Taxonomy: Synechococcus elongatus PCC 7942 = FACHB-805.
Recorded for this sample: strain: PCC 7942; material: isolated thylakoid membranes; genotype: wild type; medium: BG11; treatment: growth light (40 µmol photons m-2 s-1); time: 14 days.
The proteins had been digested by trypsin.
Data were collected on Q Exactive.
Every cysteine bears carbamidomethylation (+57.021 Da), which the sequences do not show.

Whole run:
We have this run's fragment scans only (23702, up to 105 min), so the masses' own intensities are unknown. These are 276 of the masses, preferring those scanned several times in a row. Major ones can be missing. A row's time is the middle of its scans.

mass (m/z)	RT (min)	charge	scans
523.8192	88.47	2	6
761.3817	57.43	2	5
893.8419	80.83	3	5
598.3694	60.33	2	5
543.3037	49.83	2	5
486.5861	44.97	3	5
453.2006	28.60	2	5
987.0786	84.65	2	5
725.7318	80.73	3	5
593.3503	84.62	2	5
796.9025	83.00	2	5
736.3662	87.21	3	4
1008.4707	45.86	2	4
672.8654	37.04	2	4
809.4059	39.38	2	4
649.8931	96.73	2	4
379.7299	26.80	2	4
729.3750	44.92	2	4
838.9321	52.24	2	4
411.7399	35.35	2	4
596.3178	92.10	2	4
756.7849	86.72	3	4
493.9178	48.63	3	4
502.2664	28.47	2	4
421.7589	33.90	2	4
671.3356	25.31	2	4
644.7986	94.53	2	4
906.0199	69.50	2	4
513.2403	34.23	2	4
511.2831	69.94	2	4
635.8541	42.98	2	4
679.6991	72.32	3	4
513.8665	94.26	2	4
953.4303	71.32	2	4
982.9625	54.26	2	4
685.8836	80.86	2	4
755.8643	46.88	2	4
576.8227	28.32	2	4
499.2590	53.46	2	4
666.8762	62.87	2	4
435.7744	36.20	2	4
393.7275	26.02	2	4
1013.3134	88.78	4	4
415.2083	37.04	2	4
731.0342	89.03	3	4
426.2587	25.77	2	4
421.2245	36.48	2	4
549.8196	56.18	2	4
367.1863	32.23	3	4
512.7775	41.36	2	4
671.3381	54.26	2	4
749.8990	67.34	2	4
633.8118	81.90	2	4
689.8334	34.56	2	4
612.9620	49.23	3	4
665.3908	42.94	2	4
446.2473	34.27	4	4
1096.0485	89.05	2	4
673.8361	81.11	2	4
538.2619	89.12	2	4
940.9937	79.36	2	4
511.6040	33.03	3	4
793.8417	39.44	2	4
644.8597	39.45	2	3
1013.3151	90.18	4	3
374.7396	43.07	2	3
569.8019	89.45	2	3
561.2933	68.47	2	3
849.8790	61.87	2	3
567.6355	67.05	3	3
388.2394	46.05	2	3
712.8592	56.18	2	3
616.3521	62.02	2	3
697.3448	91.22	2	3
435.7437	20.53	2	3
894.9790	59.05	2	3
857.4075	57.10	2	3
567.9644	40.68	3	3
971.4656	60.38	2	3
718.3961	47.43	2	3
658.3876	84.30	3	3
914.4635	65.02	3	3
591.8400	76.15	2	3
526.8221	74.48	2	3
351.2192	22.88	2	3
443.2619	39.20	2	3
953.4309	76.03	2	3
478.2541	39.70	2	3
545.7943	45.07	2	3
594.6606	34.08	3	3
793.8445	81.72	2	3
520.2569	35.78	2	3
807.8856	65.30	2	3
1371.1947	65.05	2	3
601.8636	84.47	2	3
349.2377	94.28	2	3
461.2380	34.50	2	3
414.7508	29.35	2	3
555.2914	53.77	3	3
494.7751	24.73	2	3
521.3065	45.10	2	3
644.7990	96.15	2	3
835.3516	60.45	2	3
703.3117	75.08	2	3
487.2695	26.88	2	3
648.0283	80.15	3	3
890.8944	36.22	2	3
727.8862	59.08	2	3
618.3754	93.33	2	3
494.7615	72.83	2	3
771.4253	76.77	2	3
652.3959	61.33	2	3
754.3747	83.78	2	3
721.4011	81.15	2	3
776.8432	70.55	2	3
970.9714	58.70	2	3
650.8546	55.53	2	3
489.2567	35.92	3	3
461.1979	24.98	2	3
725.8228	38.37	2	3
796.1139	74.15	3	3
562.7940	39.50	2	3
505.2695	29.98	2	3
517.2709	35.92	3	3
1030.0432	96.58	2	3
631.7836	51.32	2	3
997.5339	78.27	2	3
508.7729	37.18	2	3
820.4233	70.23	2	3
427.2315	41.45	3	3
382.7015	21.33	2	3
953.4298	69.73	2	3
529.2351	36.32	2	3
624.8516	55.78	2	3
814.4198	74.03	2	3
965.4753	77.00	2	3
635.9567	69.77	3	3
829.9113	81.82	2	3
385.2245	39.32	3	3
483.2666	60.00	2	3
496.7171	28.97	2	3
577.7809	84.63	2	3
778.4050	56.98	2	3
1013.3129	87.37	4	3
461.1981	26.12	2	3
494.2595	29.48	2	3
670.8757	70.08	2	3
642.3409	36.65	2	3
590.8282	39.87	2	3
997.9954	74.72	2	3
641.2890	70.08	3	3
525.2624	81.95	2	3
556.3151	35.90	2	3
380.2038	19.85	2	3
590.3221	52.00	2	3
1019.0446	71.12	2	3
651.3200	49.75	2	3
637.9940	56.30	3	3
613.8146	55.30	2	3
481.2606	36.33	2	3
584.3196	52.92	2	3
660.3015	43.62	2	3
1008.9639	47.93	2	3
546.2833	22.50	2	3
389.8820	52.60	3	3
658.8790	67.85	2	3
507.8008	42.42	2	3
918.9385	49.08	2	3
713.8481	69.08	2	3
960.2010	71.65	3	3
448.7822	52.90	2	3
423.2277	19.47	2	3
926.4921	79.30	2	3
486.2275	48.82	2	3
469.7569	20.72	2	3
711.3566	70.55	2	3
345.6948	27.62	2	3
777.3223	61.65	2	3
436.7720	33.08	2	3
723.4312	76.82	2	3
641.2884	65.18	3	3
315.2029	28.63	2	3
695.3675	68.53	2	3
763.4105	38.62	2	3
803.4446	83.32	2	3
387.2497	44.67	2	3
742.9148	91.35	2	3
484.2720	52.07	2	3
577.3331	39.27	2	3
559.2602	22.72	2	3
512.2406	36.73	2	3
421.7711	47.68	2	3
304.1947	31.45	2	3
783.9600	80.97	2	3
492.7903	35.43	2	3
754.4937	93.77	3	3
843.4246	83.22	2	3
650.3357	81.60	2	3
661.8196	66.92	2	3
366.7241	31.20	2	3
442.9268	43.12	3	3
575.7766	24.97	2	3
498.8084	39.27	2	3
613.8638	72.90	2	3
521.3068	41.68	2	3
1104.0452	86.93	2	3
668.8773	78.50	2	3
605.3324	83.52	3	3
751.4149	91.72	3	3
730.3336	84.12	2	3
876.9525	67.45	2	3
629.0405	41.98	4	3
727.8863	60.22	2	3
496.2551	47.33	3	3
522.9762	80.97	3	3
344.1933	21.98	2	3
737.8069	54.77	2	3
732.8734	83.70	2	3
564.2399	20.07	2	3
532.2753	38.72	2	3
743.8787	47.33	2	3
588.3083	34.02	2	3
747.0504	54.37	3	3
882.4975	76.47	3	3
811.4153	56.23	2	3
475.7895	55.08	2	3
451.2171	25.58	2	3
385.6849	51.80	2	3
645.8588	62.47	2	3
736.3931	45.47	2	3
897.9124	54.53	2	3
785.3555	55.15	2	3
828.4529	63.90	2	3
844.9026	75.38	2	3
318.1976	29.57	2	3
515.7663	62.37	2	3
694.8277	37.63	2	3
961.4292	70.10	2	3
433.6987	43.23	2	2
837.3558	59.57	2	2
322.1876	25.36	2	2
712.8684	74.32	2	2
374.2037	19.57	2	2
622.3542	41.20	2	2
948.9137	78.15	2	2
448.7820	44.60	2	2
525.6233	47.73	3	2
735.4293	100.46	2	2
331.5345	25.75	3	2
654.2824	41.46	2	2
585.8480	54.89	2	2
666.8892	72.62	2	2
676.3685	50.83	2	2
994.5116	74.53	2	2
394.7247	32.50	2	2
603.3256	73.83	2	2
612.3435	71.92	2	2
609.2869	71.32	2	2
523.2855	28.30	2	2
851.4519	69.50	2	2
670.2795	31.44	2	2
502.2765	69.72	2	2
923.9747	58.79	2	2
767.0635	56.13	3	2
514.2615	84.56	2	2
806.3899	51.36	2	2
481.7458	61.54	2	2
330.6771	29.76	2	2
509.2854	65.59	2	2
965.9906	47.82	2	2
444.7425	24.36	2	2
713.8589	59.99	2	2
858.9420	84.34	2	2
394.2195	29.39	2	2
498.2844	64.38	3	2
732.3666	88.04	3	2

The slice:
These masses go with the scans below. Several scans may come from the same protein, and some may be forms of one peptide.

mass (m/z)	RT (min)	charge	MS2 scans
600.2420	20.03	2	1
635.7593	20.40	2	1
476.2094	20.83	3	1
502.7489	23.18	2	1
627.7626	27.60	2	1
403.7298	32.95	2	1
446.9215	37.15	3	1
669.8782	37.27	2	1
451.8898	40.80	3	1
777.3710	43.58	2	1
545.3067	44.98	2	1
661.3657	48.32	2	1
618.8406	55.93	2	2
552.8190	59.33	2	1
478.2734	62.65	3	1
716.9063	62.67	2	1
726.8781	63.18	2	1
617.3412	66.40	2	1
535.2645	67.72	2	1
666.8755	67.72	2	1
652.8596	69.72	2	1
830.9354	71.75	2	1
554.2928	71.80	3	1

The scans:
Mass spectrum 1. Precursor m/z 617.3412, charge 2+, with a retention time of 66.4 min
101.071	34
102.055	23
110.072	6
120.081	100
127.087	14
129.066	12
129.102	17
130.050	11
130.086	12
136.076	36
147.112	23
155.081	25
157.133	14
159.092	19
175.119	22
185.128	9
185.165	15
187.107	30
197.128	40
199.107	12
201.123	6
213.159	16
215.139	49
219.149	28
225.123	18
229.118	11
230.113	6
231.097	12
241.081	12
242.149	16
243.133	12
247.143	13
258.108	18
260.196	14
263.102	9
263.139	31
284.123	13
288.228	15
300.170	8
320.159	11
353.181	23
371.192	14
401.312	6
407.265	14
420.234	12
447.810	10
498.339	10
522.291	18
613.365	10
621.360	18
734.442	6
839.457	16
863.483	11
Ion assignments: 101.071 [imm(Q)], 102.055 [a1], 120.081 [imm(F)], 129.102 [y1-H2O], 130.086 [y1-NH3], 147.112 [y1], 215.139 [a2], 225.123 [b2-H2O], 243.133 [b2], 260.196 [y2], 353.181 [b3-H2O], 371.192 [b3], 407.265 [y3], 522.291 [y4], 621.360 [y5], 734.442 [y6], 863.483 [y7]
Match: ELQEIVDFLK (prob. 99%)

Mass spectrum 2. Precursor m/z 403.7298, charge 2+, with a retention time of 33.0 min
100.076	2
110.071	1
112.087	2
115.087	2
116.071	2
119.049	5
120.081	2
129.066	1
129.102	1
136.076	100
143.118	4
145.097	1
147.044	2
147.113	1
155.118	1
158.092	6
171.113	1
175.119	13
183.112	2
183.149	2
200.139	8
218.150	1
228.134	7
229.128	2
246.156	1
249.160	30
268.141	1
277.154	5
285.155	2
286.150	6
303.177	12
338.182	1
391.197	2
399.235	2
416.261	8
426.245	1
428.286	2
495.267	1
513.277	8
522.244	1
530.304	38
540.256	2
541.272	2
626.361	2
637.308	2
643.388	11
Ion assignments: 112.087 [imm(R-NH3)], 129.066 [int. GA], 136.076 [imm(Y)], 143.118 [int. IG-CO], 158.092 [y1-NH3], 171.113 [int. IG], 175.119 [y1], 200.139 [int. LN-CO], 228.134 [int. LN], 229.128 [y2-NH3], 246.156 [y2], 249.160 [a2], 277.154 [b2], 285.155 [int. NIG], 286.150 [y3-NH3], 303.177 [y3], 391.197 [b3], 399.235 [y4-NH3], 416.261 [y4], 513.277 [y5-NH3], 530.304 [y5], 626.361 [y6-NH3], 643.388 [y6]
Match: YLNIGAR (prob. 99%)

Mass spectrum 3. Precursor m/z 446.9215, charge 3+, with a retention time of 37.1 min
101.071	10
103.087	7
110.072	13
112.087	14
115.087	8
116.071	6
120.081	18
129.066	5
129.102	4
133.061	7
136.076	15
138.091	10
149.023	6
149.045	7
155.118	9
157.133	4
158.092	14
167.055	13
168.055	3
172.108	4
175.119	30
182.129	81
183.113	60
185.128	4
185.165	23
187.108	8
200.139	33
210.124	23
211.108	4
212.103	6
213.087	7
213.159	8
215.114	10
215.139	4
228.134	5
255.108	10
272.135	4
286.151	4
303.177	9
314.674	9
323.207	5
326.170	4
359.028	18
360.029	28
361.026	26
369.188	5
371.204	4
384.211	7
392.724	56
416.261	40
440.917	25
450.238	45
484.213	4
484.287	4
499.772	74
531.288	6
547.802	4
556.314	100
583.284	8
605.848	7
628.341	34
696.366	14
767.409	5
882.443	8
Ion assignments: 101.071 [a1], 112.087 [imm(R-NH3)], 129.066 [int. AG], 157.133 [int. LA-CO], 158.092 [y1-NH3], 175.119 [y1], 185.128 [int. LA], 185.165 [int. VL-CO], 200.139 [a2], 210.124 [b2-H2O], 211.108 [b2-NH3], 213.087 [int. PD], 213.159 [int. VL], 215.114 [y2-NH3], 228.134 [b2], 272.135 [int. DR], 286.151 [y3-NH3], 303.177 [y3], 314.674 [y6++], 323.207 [b3-H2O], 326.170 [int. PDL], 369.188 [int. DRP], 371.204 [int. VDR], 384.211 [y7-NH3++], 392.724 [y7++], 416.261 [y4], 440.917 [precursor-H2O+++], 450.238 [y8++], 484.213 [int. DRPD], 484.287 [int. LVDR], 499.772 [y9++], 531.288 [y5], 547.802 [y10-NH3++], 556.314 [y10++], 605.848 [y11++], 628.341 [y6], 767.409 [y7-NH3], 882.443 [y8-NH3]
Match: QVLVDRPDLAGR (prob. 99%)

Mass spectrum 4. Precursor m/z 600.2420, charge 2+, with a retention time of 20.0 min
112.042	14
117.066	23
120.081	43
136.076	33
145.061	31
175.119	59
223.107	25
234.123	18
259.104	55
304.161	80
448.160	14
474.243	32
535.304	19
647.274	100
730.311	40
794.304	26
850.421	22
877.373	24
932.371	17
Ion assignments: 117.066 [a2], 120.081 [imm(F)], 145.061 [b2], 175.119 [y1], 259.104 [b3], 304.161 [y2], 647.274 [y6], 730.311 [y7-CH4SO], 794.304 [y7]
Match: SGNFM[Oxidation]GGNDER (prob. 99%)

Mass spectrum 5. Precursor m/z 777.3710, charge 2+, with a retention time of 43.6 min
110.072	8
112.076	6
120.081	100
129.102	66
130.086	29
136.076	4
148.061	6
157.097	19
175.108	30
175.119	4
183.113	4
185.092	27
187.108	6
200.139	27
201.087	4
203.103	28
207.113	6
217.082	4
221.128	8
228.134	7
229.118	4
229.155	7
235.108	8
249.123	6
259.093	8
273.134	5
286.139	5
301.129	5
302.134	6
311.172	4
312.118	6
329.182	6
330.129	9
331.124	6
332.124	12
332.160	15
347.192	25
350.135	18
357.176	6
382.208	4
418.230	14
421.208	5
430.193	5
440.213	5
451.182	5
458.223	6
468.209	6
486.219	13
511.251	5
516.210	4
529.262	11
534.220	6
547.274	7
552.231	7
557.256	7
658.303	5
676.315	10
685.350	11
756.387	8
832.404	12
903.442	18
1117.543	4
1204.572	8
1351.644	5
Ion assignments: 120.081 [imm(F)], 129.102 [int. GV-CO], 148.061 [y1], 157.097 [int. GV], 175.108 [a2], 185.092 [b2-H2O], 200.139 [int. AK], 201.087 [y2-H2O], 203.103 [b2], 207.113 [int. FS-CO], 221.128 [int. TF-CO], 228.134 [int. VAG], 229.118 [int. VE], 235.108 [int. FS], 249.123 [int. TF], 259.093 [int. EE], 286.139 [int. DVA], 302.134 [int. SDV], 312.118 [int. EEA-H2O], 329.182 [y3-H2O], 330.129 [int. EEA], 332.124 [int. FSD-H2O], 332.160 [b3-H2O], 347.192 [y3], 350.135 [int. FSD], 357.176 [int. AGVE], 418.230 [y4], 451.182 [int. TFSD], 458.223 [int. EEAK], 529.262 [y5-H2O], 534.220 [b5-H2O], 547.274 [y5], 552.231 [b5], 658.303 [y6-H2O], 676.315 [y6], 832.404 [y8], 903.442 [y9], 1117.543 [y11], 1204.572 [y12], 1351.644 [y13]
Match: TTFSDVAGVEEAKAE (prob. 99%)

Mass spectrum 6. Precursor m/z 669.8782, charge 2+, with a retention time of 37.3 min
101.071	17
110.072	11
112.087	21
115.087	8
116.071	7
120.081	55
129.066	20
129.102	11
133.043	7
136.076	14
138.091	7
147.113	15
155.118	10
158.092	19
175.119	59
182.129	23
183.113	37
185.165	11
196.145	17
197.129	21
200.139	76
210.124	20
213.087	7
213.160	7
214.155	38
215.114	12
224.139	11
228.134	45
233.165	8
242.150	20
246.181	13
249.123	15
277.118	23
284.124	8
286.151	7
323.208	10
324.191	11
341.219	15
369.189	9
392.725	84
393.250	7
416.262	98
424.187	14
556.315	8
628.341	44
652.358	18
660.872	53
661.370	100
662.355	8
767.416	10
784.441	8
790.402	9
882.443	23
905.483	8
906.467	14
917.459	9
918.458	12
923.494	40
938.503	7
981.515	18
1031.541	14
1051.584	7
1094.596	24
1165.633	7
Same neutral mass as scan 3, in a different charge state and at about the same time. The peaks in common include scan 3's b2, y1, y4, y6, y7++ and y10++.
Ion assignments: 101.071 [a1], 112.087 [imm(R-NH3)], 129.066 [int. AG], 158.092 [y1-NH3], 175.119 [y1], 185.165 [int. VL-CO], 200.139 [a2], 210.124 [b2-H2O], 213.087 [int. PD], 213.160 [int. VL], 215.114 [y2-NH3], 228.134 [b2], 242.150 [int. LAG], 286.151 [y3-NH3], 323.208 [b3-H2O], 324.191 [b3-NH3], 341.219 [b3], 369.189 [int. DRP], 392.725 [y7++], 416.262 [y4], 556.315 [y10++], 628.341 [y6], 660.872 [precursor-H2O++], 661.370 [precursor-NH3++], 767.416 [y7-NH3], 784.441 [y7], 882.443 [y8-NH3], 905.483 [b8-H2O], 906.467 [b8-NH3], 923.494 [b8], 981.515 [y9-NH3], 1094.596 [y10-NH3]
Match: QVLVDRPDLAGR (prob. 99%)

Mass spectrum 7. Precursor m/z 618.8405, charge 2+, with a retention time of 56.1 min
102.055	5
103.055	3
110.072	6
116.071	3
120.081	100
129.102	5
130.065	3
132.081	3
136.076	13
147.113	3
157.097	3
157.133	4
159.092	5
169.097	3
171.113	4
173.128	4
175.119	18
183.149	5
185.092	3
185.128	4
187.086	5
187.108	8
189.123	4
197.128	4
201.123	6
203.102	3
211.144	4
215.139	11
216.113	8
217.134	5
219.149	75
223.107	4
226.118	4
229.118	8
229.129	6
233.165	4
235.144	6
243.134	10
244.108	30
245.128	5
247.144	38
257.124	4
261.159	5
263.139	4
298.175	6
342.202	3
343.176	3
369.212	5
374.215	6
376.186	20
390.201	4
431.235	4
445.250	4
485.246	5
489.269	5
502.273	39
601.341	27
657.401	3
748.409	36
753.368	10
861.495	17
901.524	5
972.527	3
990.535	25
Ion assignments: 102.055 [imm(E)], 120.081 [imm(F)], 129.102 [int. VG-CO], 157.097 [int. VG], 175.119 [y1], 201.123 [int. VE-CO], 215.139 [int. EL-CO], 219.149 [a2], 229.118 [int. VE], 233.165 [int. LF-CO], 243.134 [int. EL], 247.144 [b2], 257.124 [int. GAGA], 261.159 [int. LF], 342.202 [int. VEL], 374.215 [y4], 376.186 [b3], 390.201 [int. ELF], 445.250 [y5], 485.246 [y6-NH3], 489.269 [b4], 502.273 [y6], 601.341 [y7], 748.409 [y8], 861.495 [y9], 972.527 [y10-H2O], 990.535 [y10]
Match: FVELFVGAGAAR (prob. 99%)

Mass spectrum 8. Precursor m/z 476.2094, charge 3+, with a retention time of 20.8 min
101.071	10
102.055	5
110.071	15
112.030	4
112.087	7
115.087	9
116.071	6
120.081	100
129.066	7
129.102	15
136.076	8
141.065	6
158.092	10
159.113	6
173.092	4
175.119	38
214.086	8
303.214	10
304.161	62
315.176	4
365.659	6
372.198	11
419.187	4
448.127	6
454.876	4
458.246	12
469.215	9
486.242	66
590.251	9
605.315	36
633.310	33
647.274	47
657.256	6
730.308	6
Against scan 4, the neutral mass is about 227.14 Da heavier. The peaks in common include that scan's y1, y2 and y6. Shifted by that mass: scan 4's b2 to 372.198 (b4 here), b3 to 486.242 (b5 here).
Ion assignments: 102.055 [imm(E)], 112.087 [imm(R-NH3)], 120.081 [imm(F)], 158.092 [b3++], 175.119 [y1], 304.161 [y2], 315.176 [b3], 372.198 [b4], 419.187 [y3], 454.876 [precursor-CH4SO+++], 458.246 [a5], 469.215 [b5-NH3], 486.242 [b5], 590.251 [y5], 605.315 [a6], 633.310 [b6], 647.274 [y6], 730.308 [y7-CH4SO]
Match: RASGNFM[Oxidation]GGNDER (prob. 99%)

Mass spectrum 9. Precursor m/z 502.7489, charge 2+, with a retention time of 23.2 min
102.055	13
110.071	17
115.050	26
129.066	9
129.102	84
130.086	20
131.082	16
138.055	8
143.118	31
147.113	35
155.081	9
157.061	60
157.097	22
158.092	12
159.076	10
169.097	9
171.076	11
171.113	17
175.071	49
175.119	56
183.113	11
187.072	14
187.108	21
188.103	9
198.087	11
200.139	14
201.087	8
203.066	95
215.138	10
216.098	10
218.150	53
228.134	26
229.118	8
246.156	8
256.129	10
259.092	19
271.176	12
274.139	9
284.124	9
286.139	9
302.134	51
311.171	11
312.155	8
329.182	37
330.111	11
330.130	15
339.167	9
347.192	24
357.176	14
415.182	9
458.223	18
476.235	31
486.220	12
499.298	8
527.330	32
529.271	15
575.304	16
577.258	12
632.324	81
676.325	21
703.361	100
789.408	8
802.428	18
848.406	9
Ion assignments: 102.055 [imm(E)], 129.066 [int. AG], 129.102 [y1-H2O], 130.086 [y1-NH3], 143.118 [int. VA-CO], 147.113 [y1], 157.097 [int. GV], 171.113 [int. VA], 175.071 [a2], 200.139 [y2-H2O], 201.087 [int. EA], 203.066 [b2], 218.150 [y2], 228.134 [int. VAG], 229.118 [int. VE], 259.092 [int. EE], 274.139 [a3], 284.124 [b3-H2O], 286.139 [int. DVA], 302.134 [b3], 329.182 [y3-H2O], 330.130 [int. EEA], 347.192 [y3], 357.176 [int. AGVE], 415.182 [int. GVEE], 458.223 [y4-H2O], 476.235 [y4], 575.304 [y5], 632.324 [y6], 703.361 [y7], 802.428 [y8]
Match: SDVAGVEEAK (prob. 99%)

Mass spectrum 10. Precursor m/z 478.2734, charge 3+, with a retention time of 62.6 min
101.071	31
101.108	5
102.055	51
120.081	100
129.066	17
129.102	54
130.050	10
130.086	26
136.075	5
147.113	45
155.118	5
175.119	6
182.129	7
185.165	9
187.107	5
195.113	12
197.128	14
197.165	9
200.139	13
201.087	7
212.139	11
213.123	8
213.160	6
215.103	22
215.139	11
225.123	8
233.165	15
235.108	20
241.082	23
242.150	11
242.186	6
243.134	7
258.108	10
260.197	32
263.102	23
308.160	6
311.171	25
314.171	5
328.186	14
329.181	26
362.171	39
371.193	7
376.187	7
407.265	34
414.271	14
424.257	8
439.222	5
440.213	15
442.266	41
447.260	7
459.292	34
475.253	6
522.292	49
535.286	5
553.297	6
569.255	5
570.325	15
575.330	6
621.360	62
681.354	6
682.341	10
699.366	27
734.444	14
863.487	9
Against scan 1, the neutral mass is about 199.13 Da heavier. Recurring here: that scan's y1, y2, y3, y4, y5, y6 and y7. Shifted by that mass: that scan's b2 to 442.266 (b4 here), b3 to 570.325 (b5 here).
Ion assignments: 101.071 [imm(Q)], 101.108 [a1], 102.055 [imm(E)], 120.081 [imm(F)], 129.102 [y1-H2O], 130.086 [y1-NH3], 147.113 [y1], 182.129 [b2-H2O], 185.165 [int. IV-CO], 187.107 [int. VD-CO], 200.139 [b2], 201.087 [int. AE], 213.123 [b4-NH3++], 213.160 [int. IV], 215.103 [int. VD], 215.139 [int. EL-CO], 225.123 [int. EL-H2O], 235.108 [int. DF-CO], 242.150 [int. LQ], 242.186 [y2-H2O], 243.134 [int. EL], 258.108 [int. QE], 260.197 [y2], 263.102 [int. DF], 311.171 [b3-H2O], 314.171 [int. AEL], 328.186 [int. IVD], 329.181 [b3], 362.171 [int. VDF], 371.193 [int. ELQ], 376.187 [int. DFL], 407.265 [y3], 414.271 [a4], 424.257 [b4-H2O], 442.266 [b4], 447.260 [b8-H2O++], 475.253 [int. IVDF], 522.292 [y4], 553.297 [b5-NH3], 570.325 [b5], 621.360 [y5], 681.354 [b6-H2O], 682.341 [b6-NH3], 699.366 [b6], 734.444 [y6], 863.487 [y7]
Match: KAELQEIVDFLK (prob. 99%)

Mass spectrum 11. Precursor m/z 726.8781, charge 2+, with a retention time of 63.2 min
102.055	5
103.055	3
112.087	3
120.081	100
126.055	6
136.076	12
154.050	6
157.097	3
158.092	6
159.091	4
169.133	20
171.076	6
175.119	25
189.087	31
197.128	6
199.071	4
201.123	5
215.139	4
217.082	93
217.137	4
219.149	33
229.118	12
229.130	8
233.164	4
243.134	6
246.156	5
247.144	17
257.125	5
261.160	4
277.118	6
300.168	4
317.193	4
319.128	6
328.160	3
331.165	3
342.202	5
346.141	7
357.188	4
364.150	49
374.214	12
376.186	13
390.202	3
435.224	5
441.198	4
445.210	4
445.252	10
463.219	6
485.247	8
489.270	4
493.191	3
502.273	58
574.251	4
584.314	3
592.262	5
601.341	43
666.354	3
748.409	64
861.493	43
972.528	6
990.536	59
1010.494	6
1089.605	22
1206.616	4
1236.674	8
Relative to scan 7, this peptide measures about 216.08 Da heavier. Shared peaks include scan 7's y1, y4, y5, y6, y7, y8, y9 and y10. Shifted by that mass: that scan's b2 to 463.219 (b4 here), b3 to 592.262 (b5 here).
Ion assignments: 102.055 [imm(E)], 112.087 [imm(R-NH3)], 120.081 [imm(F)], 157.097 [int. VG], 158.092 [y1-NH3], 175.119 [y1], 189.087 [a2], 199.071 [b2-H2O], 201.123 [int. VE-CO], 215.139 [int. EL-CO], 217.082 [b2], 219.149 [int. FV-CO], 229.118 [int. VE], 229.130 [y2-NH3], 233.164 [int. LF-CO], 243.134 [int. EL], 246.156 [y2], 247.144 [int. FV], 257.125 [int. GAGA], 261.160 [int. LF], 277.118 [int. EF], 300.168 [y3-NH3], 317.193 [y3], 342.202 [int. VEL], 346.141 [b3-H2O], 357.188 [y4-NH3], 364.150 [b3], 374.214 [y4], 376.186 [int. EFV], 390.202 [int. ELF], 435.224 [a4], 445.210 [b4-H2O], 445.252 [y5], 463.219 [b4], 485.247 [y6-NH3], 489.270 [int. FVEL], 502.273 [y6], 574.251 [b5-H2O], 584.314 [y7-NH3], 592.262 [b5], 601.341 [y7], 748.409 [y8], 861.493 [y9], 972.528 [y10-H2O], 990.536 [y10], 1089.605 [y11], 1236.674 [y12]
Match: SEFVELFVGAGAAR (prob. 99%)

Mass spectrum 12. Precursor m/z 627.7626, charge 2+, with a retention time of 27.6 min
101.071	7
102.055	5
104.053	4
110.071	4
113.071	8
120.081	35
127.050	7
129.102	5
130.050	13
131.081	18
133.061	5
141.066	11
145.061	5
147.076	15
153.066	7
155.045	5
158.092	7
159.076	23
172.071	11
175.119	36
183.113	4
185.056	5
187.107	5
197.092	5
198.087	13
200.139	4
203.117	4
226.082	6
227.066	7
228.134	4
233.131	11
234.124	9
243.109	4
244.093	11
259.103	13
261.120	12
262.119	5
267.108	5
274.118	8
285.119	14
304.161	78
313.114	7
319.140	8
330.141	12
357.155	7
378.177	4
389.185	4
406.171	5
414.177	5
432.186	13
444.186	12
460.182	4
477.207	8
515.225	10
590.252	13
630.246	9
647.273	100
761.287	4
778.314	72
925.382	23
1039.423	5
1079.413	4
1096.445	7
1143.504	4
Compared with scan 4, this peptide measures about 55.04 Da heavier. The peaks in common include scan 4's y1, y2 and y6.
Ion assignments: 102.055 [imm(E)], 104.053 [imm(M)], 120.081 [imm(F)], 127.050 [int. SG-H2O], 131.081 [a2], 141.066 [b2-H2O], 145.061 [int. SG], 158.092 [y1-NH3], 159.076 [b2], 172.071 [int. GN], 175.119 [y1], 198.087 [b3-H2O], 234.124 [int. NF-CO], 259.103 [int. SGN], 262.119 [int. NF], 304.161 [y2], 313.114 [b4-NH3], 319.140 [int. GNF], 330.141 [b4], 406.171 [int. SGNF], 460.182 [b5-NH3], 477.207 [b5], 515.225 [y4-H2O], 590.252 [y5], 630.246 [y6-NH3], 647.273 [y6], 761.287 [y7-NH3], 778.314 [y7], 925.382 [y8], 1039.423 [y9], 1079.413 [y10-NH3], 1096.445 [y10]
Match: ASGNFMGGNDER (prob. 99%)

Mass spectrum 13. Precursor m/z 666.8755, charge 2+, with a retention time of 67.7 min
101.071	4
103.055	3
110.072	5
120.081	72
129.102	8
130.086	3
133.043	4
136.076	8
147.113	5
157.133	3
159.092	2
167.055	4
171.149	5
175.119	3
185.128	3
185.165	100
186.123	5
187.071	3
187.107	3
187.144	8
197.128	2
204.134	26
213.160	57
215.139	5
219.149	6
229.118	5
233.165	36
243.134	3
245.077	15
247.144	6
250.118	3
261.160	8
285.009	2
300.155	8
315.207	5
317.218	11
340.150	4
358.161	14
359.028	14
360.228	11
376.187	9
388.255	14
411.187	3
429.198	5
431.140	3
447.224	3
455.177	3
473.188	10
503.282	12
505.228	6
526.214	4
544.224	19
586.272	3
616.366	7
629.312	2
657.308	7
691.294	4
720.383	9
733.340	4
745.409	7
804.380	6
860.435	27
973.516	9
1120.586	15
Ion assignments: 120.081 [imm(F)], 129.102 [y1-H2O], 130.086 [y1-NH3], 147.113 [y1], 157.133 [int. AI-CO], 185.128 [int. AI], 185.165 [a2], 186.123 [y2-H2O], 187.071 [int. DA], 187.107 [y2-NH3], 204.134 [y2], 213.160 [b2], 215.139 [int. EL-CO], 219.149 [int. VF-CO], 229.118 [int. ID], 233.165 [int. FI-CO], 243.134 [int. EL], 245.077 [int. DE], 247.144 [int. VF], 261.160 [int. FI], 300.155 [int. LDA], 317.218 [y3], 340.150 [int. IDE-H2O], 358.161 [int. IDE], 360.228 [b3], 376.187 [int. FID], 388.255 [y4], 429.198 [int. ELDA], 473.188 [int. DELD], 503.282 [y5], 505.228 [int. FIDE], 616.366 [y6], 745.409 [y7], 860.435 [y8], 973.516 [y9], 1120.586 [y10]
Match: IVFIDELDAIGK (prob. 99%)

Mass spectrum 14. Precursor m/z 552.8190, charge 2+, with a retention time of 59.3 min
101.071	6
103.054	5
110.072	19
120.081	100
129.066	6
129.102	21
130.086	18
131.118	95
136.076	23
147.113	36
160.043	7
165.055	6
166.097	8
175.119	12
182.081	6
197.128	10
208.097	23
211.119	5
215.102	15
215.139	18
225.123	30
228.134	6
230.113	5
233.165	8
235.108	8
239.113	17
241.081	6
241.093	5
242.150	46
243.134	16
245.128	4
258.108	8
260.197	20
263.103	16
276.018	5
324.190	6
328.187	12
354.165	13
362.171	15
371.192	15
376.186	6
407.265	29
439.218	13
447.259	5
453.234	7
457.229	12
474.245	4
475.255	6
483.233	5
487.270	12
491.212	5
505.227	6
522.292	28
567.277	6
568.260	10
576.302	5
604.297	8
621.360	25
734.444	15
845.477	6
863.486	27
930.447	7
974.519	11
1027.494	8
Relative to scan 1, this peptide measures about 129.04 Da lighter. Recurring here: that scan's y1, y2, y3, y4, y5, y6 and y7. Moved by the same mass: that scan's b3 to 242.150 (b2 here).
Ion assignments: 101.071 [imm(Q)], 120.081 [imm(F)], 129.102 [y1-H2O], 130.086 [y1-NH3], 147.113 [y1], 215.102 [int. VD], 215.139 [int. EI-CO], 225.123 [b2-NH3], 230.113 [int. QE-CO], 235.108 [int. DF-CO], 242.150 [b2], 243.134 [int. EI], 258.108 [int. QE], 260.197 [y2], 263.103 [int. DF], 328.187 [int. IVD], 354.165 [b3-NH3], 362.171 [int. VDF], 371.192 [b3], 376.186 [int. DFL], 407.265 [y3], 457.229 [int. EIVD], 475.255 [int. IVDF], 487.270 [y8-H2O++], 522.292 [y4], 621.360 [y5], 734.444 [y6], 845.477 [y7-H2O], 863.486 [y7], 974.519 [y8-NH3]
Match: LQEIVDFLK (prob. 99%)

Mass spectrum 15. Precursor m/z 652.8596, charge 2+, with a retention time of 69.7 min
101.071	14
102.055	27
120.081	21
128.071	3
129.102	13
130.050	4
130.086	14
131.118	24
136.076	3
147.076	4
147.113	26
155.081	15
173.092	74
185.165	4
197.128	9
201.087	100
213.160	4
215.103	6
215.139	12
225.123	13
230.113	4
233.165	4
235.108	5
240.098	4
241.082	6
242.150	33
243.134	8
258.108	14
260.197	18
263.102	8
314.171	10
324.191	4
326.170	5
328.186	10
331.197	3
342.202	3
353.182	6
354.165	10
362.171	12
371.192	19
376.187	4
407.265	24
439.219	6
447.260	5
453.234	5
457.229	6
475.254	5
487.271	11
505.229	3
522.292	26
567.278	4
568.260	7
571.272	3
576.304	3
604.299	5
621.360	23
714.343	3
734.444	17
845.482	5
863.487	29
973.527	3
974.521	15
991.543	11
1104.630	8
Against scan 1, this peptide measures about 71.04 Da heavier. Recurring here: that scan's y1, y2, y3, y4, y5, y6 and y7. Moved by the same mass: scan 1's b2 to 314.171 (b3 here).
Ion assignments: 101.071 [imm(Q)], 102.055 [imm(E)], 120.081 [imm(F)], 129.102 [y1-H2O], 130.086 [y1-NH3], 147.113 [y1], 173.092 [a2], 185.165 [int. IV-CO], 201.087 [b2], 213.160 [int. IV], 215.103 [int. VD], 215.139 [int. EL-CO], 225.123 [int. EL-H2O], 230.113 [int. QE-CO], 235.108 [int. DF-CO], 240.098 [int. QE-H2O], 242.150 [int. LQ], 243.134 [int. EL], 258.108 [int. QE], 260.197 [y2], 263.102 [int. DF], 314.171 [b3], 324.191 [int. EIV-H2O], 328.186 [int. IVD], 342.202 [int. EIV], 353.182 [int. ELQ-H2O], 362.171 [int. VDF], 371.192 [int. ELQ], 376.187 [int. DFL], 407.265 [y3], 457.229 [int. EIVD], 475.254 [int. IVDF], 487.271 [y8-H2O++], 522.292 [y4], 571.272 [b5], 621.360 [y5], 734.444 [y6], 845.482 [y7-H2O], 863.487 [y7], 973.527 [y8-H2O], 974.521 [y8-NH3], 991.543 [y8], 1104.630 [y9]
Match: AELQEIVDFLK (prob. 99%)

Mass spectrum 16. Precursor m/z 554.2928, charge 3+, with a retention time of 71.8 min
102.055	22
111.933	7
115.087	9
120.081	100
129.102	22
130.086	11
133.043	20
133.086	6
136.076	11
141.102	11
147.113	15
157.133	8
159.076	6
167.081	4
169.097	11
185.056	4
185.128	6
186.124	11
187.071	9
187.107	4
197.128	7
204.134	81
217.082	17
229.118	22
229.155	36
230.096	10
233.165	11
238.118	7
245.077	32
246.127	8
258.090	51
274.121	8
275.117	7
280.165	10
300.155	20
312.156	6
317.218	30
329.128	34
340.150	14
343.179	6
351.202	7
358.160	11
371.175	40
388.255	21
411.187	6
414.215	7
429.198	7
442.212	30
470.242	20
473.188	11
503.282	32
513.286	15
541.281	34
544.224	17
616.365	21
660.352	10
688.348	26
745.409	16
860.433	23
Relative to scan 13, this peptide measures about 328.12 Da heavier. The peaks in common include that scan's y1, y2, y3, y4, y5, y6, y7 and y8. Moved by the same mass: scan 13's b2 to 541.281 (b5 here), b3 to 688.348 (b6 here).
Ion assignments: 102.055 [imm(E)], 120.081 [imm(F)], 129.102 [y1-H2O], 130.086 [y1-NH3], 133.043 [imm(C(cam))], 141.102 [a2], 147.113 [y1], 157.133 [int. AI-CO], 159.076 [int. DA-CO], 169.097 [b2], 185.128 [int. AI], 186.124 [y2-H2O], 187.071 [int. DA], 187.107 [y2-NH3], 204.134 [y2], 217.082 [int. DE-CO], 229.118 [int. ID], 230.096 [int. PC-CO], 245.077 [int. DE], 246.127 [int. CI-CO], 258.090 [int. PC], 274.121 [int. CI], 300.155 [int. LDA], 317.218 [y3], 329.128 [b3], 340.150 [int. IDE-H2O], 358.160 [int. IDE], 371.175 [int. PCI], 388.255 [y4], 414.215 [a4], 429.198 [int. ELDA], 442.212 [b4], 470.242 [int. PCIV], 473.188 [int. DELD], 503.282 [y5], 513.286 [a5], 541.281 [b5], 616.365 [y6], 660.352 [a6], 688.348 [b6], 745.409 [y7], 860.433 [y8]
Match: APCIVFIDELDAIGK (prob. 99%)

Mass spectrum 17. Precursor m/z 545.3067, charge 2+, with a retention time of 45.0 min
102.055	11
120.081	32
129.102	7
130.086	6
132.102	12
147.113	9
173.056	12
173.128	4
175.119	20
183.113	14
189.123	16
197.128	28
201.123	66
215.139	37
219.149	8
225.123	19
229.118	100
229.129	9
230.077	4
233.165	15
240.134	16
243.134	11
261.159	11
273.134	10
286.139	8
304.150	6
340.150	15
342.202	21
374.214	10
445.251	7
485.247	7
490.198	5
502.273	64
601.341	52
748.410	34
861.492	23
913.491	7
Relative to scan 7, the neutral mass is about 147.07 Da lighter. Recurring here: scan 7's y1, y4, y5, y6, y7, y8 and y9. Moved by the same mass: scan 7's b3 to 229.118 (b2 here), b4 to 342.202 (b3 here).
Ion assignments: 102.055 [imm(E)], 120.081 [imm(F)], 175.119 [y1], 201.123 [a2], 215.139 [int. EL-CO], 225.123 [int. EL-H2O], 229.118 [b2], 229.129 [y2-NH3], 233.165 [int. LF-CO], 243.134 [int. EL], 261.159 [int. LF], 342.202 [b3], 374.214 [y4], 445.251 [y5], 485.247 [y6-NH3], 502.273 [y6], 601.341 [y7], 748.410 [y8], 861.492 [y9]
Match: VELFVGAGAAR (prob. 99%)

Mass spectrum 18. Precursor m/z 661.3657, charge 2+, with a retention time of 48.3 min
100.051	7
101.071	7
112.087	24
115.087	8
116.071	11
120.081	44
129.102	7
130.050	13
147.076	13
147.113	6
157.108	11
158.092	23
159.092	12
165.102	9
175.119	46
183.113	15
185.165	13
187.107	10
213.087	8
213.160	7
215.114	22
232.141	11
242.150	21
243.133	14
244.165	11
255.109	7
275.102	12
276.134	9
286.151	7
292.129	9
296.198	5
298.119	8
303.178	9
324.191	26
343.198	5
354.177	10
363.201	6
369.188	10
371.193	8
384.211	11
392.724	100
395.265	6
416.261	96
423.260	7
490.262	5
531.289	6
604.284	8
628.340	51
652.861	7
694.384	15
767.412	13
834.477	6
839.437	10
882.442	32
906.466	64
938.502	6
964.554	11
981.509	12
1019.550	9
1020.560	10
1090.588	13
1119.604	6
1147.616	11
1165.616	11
Relative to scan 6, this peptide measures about 17.03 Da lighter. Shared peaks include scan 6's y1, y4, y6 and y7++. Shifted by that mass: that scan's b3 to 324.191, b8 to 906.466.
Ion assignments: 101.071 [imm(Q)], 112.087 [imm(R-NH3)], 157.108 [y1-H2O], 158.092 [y1-NH3], 175.119 [y1], 183.113 [a2], 185.165 [int. VL-CO], 213.087 [int. PD], 213.160 [int. VL], 215.114 [y2-NH3], 232.141 [y2], 242.150 [int. LAG], 286.151 [y3-NH3], 296.198 [a3], 303.178 [y3], 324.191 [b3], 369.188 [int. DRP], 384.211 [y7-NH3++], 392.724 [y7++], 395.265 [a4], 416.261 [y4], 423.260 [b4], 531.289 [y5], 628.340 [y6], 694.384 [b6], 767.412 [y7-NH3], 882.442 [y8-NH3], 906.466 [b8], 981.509 [y9-NH3], 1019.550 [b9], 1020.560 [b9 M+1], 1090.588 [b10], 1147.616 [b11]
Match: [Gln->pyro-Glu]-QVLVDRPDLAGR (prob. 99%)

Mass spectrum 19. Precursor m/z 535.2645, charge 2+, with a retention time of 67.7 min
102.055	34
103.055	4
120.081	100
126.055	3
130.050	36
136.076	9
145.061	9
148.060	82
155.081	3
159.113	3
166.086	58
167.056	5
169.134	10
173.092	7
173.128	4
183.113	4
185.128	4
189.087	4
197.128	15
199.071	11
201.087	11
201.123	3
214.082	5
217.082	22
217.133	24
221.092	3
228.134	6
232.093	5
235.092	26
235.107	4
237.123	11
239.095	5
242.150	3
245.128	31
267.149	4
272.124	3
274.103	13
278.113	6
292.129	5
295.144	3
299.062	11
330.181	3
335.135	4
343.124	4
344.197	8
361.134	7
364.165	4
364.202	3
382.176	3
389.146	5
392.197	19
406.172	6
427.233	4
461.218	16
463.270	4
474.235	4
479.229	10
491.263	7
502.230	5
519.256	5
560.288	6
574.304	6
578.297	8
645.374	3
Ion assignments: 102.055 [imm(E)], 120.081 [imm(F)], 130.050 [y1-H2O], 145.061 [int. SG], 148.060 [y1], 169.134 [a2], 173.128 [int. SI-CO], 183.113 [int. SI-H2O], 197.128 [b2], 201.123 [int. SI], 214.082 [int. SGS-H2O], 217.082 [y2-H2O], 217.133 [int. PF-CO], 232.093 [int. SGS], 235.092 [y2], 235.107 [int. FS], 245.128 [int. PF], 267.149 [int. FF-CO], 274.103 [y3-H2O], 295.144 [int. FF], 344.197 [b3], 361.134 [y4-H2O], 364.165 [int. FFS-H2O], 382.176 [int. FFS], 392.197 [int. PFF], 463.270 [a4], 479.229 [int. PFFS], 491.263 [b4], 560.288 [b5-H2O], 578.297 [b5]
Match: VPFFSISGSE (prob. 99%)

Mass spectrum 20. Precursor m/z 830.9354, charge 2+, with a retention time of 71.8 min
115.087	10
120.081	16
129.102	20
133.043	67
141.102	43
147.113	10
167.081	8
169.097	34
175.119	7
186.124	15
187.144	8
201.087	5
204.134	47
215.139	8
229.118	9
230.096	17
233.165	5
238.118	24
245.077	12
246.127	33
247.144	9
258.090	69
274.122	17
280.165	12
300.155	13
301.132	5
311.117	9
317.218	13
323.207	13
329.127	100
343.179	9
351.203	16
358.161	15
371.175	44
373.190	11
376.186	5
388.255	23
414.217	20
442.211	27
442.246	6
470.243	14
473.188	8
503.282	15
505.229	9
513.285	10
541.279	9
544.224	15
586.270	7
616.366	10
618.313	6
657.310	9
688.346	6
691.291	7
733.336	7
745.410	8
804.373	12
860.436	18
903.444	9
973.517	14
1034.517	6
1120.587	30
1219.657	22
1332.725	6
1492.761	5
The same neutral mass as scan 16, at another charge and at about the same time. Shared peaks include that scan's y1, y2, y3, y4, y5, y6, y7 and y8.
Ion assignments: 120.081 [imm(F)], 129.102 [y1-H2O], 133.043 [imm(C(cam))], 141.102 [a2], 147.113 [y1], 169.097 [b2], 186.124 [y2-H2O], 204.134 [y2], 229.118 [int. ID], 230.096 [int. PC-CO], 245.077 [int. DE], 246.127 [int. CI-CO], 247.144 [int. VF], 258.090 [int. PC], 274.122 [int. CI], 300.155 [int. LDA], 301.132 [a3], 311.117 [b3-H2O], 317.218 [y3], 329.127 [b3], 358.161 [int. IDE], 371.175 [int. PCI], 373.190 [int. CIV], 376.186 [int. FID], 388.255 [y4], 414.217 [a4], 442.211 [b4], 470.243 [int. PCIV], 473.188 [int. DELD], 503.282 [y5], 505.229 [int. FIDE], 513.285 [a5], 541.279 [b5], 616.366 [y6], 688.346 [b6], 745.410 [y7], 860.436 [y8], 973.517 [y9], 1120.587 [y10], 1219.657 [y11], 1492.761 [y13]
Match: APCIVFIDELDAIGK (prob. 99%)

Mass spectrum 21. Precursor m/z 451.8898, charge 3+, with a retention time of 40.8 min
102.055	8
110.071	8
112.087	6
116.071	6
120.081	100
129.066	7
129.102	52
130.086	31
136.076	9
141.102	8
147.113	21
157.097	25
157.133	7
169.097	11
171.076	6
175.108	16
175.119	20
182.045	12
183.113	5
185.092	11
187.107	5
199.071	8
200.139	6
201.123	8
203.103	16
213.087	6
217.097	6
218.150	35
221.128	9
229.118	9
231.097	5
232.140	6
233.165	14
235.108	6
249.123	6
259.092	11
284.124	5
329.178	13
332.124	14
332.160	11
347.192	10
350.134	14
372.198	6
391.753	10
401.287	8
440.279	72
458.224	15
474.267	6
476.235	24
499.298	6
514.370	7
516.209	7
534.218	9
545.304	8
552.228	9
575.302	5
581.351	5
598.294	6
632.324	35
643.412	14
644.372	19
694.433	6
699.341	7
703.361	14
Compared with scan 5, the neutral mass is about 200.08 Da lighter. Shared peaks include scan 5's b2 and b5. Moved by the same mass: that scan's y3 to 147.113 (y1 here), y4 to 218.150 (y2 here), y5 to 347.192 (y3 here), y6 to 476.235 (y4 here), y8 to 632.324 (y6 here).
Ion assignments: 102.055 [imm(E)], 120.081 [imm(F)], 129.066 [int. AG], 129.102 [y1-H2O], 130.086 [y1-NH3], 147.113 [y1], 157.097 [int. GV], 175.108 [a2], 185.092 [b2-H2O], 200.139 [y2-H2O], 201.123 [y2-NH3], 203.103 [b2], 217.097 [int. FS-H2O], 218.150 [y2], 221.128 [int. TF-CO], 229.118 [int. VE], 231.097 [int. EE-CO], 235.108 [int. FS], 249.123 [int. TF], 259.092 [int. EE], 329.178 [y3-H2O], 332.124 [int. FSD-H2O], 332.160 [b3-H2O], 347.192 [y3], 350.134 [int. FSD], 458.224 [y4-H2O], 476.235 [y4], 534.218 [b5-H2O], 552.228 [b5], 575.302 [y5], 632.324 [y6], 703.361 [y7]
Match: TTFSDVAGVEEAK (prob. 99%)

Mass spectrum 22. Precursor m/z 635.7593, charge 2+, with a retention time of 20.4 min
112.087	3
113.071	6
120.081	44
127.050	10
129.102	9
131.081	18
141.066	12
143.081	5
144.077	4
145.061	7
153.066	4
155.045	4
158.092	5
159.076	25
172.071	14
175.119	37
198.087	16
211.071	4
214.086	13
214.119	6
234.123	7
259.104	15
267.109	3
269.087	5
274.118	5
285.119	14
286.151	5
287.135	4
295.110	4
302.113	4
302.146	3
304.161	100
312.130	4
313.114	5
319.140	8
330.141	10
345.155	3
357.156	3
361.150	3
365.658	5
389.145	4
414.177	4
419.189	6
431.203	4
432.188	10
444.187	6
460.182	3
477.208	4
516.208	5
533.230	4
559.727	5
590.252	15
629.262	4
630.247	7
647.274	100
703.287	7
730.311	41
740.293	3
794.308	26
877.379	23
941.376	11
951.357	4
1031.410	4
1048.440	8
Relative to scan 12, the neutral mass is about 15.99 Da heavier. Recurring here: that scan's b2, b4, b5, y1, y2, y5 and y6. Shifted by that mass: that scan's y7 to 794.308, y8 to 941.376.
Ion assignments: 112.087 [imm(R-NH3)], 120.081 [imm(F)], 127.050 [int. SG-H2O], 131.081 [a2], 141.066 [b2-H2O], 144.077 [int. GN-CO], 145.061 [int. SG], 158.092 [y1-NH3], 159.076 [b2], 172.071 [int. GN], 175.119 [y1], 198.087 [b3-H2O], 259.104 [int. SGN], 286.151 [y2-H2O], 287.135 [y2-NH3], 295.110 [int. FM[Oxidation]], 302.146 [a4], 304.161 [y2], 312.130 [b4-H2O], 313.114 [b4-NH3], 319.140 [int. GNF], 330.141 [b4], 389.145 [y7-NH3++], 419.189 [y3], 460.182 [b5-NH3], 477.208 [b5], 516.208 [y4-NH3], 533.230 [y4], 590.252 [y5], 629.262 [y6-H2O], 630.247 [y6-NH3], 647.274 [y6], 730.311 [y7-CH4SO], 794.308 [y7], 877.379 [y8-CH4SO], 941.376 [y8], 1048.440 [y10-CH4SO]
Match: ASGNFM[Oxidation]GGNDER (prob. 99%)

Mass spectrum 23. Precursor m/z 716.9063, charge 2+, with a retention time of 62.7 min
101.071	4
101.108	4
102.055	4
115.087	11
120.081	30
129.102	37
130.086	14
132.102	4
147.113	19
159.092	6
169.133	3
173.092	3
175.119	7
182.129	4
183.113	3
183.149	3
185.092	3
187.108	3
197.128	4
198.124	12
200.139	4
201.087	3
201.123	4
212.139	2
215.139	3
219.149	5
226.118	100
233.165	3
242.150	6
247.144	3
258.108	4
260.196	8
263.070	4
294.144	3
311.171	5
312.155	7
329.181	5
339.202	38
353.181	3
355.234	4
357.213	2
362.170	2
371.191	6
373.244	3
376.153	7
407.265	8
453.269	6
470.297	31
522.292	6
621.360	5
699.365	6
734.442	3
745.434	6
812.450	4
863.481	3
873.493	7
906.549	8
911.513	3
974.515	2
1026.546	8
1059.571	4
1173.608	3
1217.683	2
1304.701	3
Same neutral mass as scan 10, in a different charge state and at about the same time. Shared peaks include scan 10's b6, y1, y2, y3, y4, y5, y6 and y7.
Ion assignments: 101.071 [imm(Q)], 101.108 [a1], 102.055 [imm(E)], 120.081 [imm(F)], 129.102 [y1-H2O], 130.086 [y1-NH3], 147.113 [y1], 182.129 [b2-H2O], 183.113 [b2-NH3], 200.139 [b2], 260.196 [y2], 311.171 [b3-H2O], 312.155 [b3-NH3], 329.181 [b3], 353.181 [int. ELQ-H2O], 362.170 [int. VDF], 371.191 [int. ELQ], 407.265 [y3], 522.292 [y4], 621.360 [y5], 699.365 [b6], 734.442 [y6], 812.450 [b7], 863.481 [y7], 911.513 [b8], 974.515 [y8-NH3], 1026.546 [b9], 1173.608 [b10], 1304.701 [y11]
Match: KAELQEIVDFLK (prob. 99%)

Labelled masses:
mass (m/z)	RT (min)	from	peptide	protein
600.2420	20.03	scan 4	SGNFM[Oxidation]GGNDER	ftsH
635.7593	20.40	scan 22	ASGNFM[Oxidation]GGNDER	ftsH
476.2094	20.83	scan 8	RASGNFM[Oxidation]GGNDER	ftsH
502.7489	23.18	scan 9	SDVAGVEEAK	ftsH
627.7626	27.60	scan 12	ASGNFMGGNDER	ftsH
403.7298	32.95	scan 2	YLNIGAR	ftsH
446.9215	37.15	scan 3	QVLVDRPDLAGR	ftsH
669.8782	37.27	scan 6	QVLVDRPDLAGR	ftsH
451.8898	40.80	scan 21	TTFSDVAGVEEAK	ftsH
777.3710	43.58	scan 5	TTFSDVAGVEEAKAE	ftsH
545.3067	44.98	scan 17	VELFVGAGAAR	ftsH
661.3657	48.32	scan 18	[Gln->pyro-Glu]-QVLVDRPDLAGR	ftsH
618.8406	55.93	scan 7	FVELFVGAGAAR	ftsH
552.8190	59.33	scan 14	LQEIVDFLK	ftsH
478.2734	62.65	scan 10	KAELQEIVDFLK	ftsH
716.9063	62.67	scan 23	KAELQEIVDFLK	ftsH
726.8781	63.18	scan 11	SEFVELFVGAGAAR	ftsH
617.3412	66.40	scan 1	ELQEIVDFLK	ftsH
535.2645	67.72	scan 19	VPFFSISGSE	ftsH
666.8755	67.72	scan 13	IVFIDELDAIGK	ftsH
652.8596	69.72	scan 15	AELQEIVDFLK	ftsH
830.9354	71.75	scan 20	APCIVFIDELDAIGK	ftsH
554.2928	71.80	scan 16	APCIVFIDELDAIGK	ftsH

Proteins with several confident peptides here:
- Scans 1, 2, 3, 4, 5, 6, 7, 8, 9, 10, 11, 12, 13, 14, 15, 16, 17, 18, 19, 20, 21, 22 and 23: 18 peptides of ATP-dependent zinc metalloprotease FtsH (ftsH, Q31NM5). These scans cover residues 166-189, 194-200, 228-249, 261-275, 277-289 and 335-346 of its 623 residues.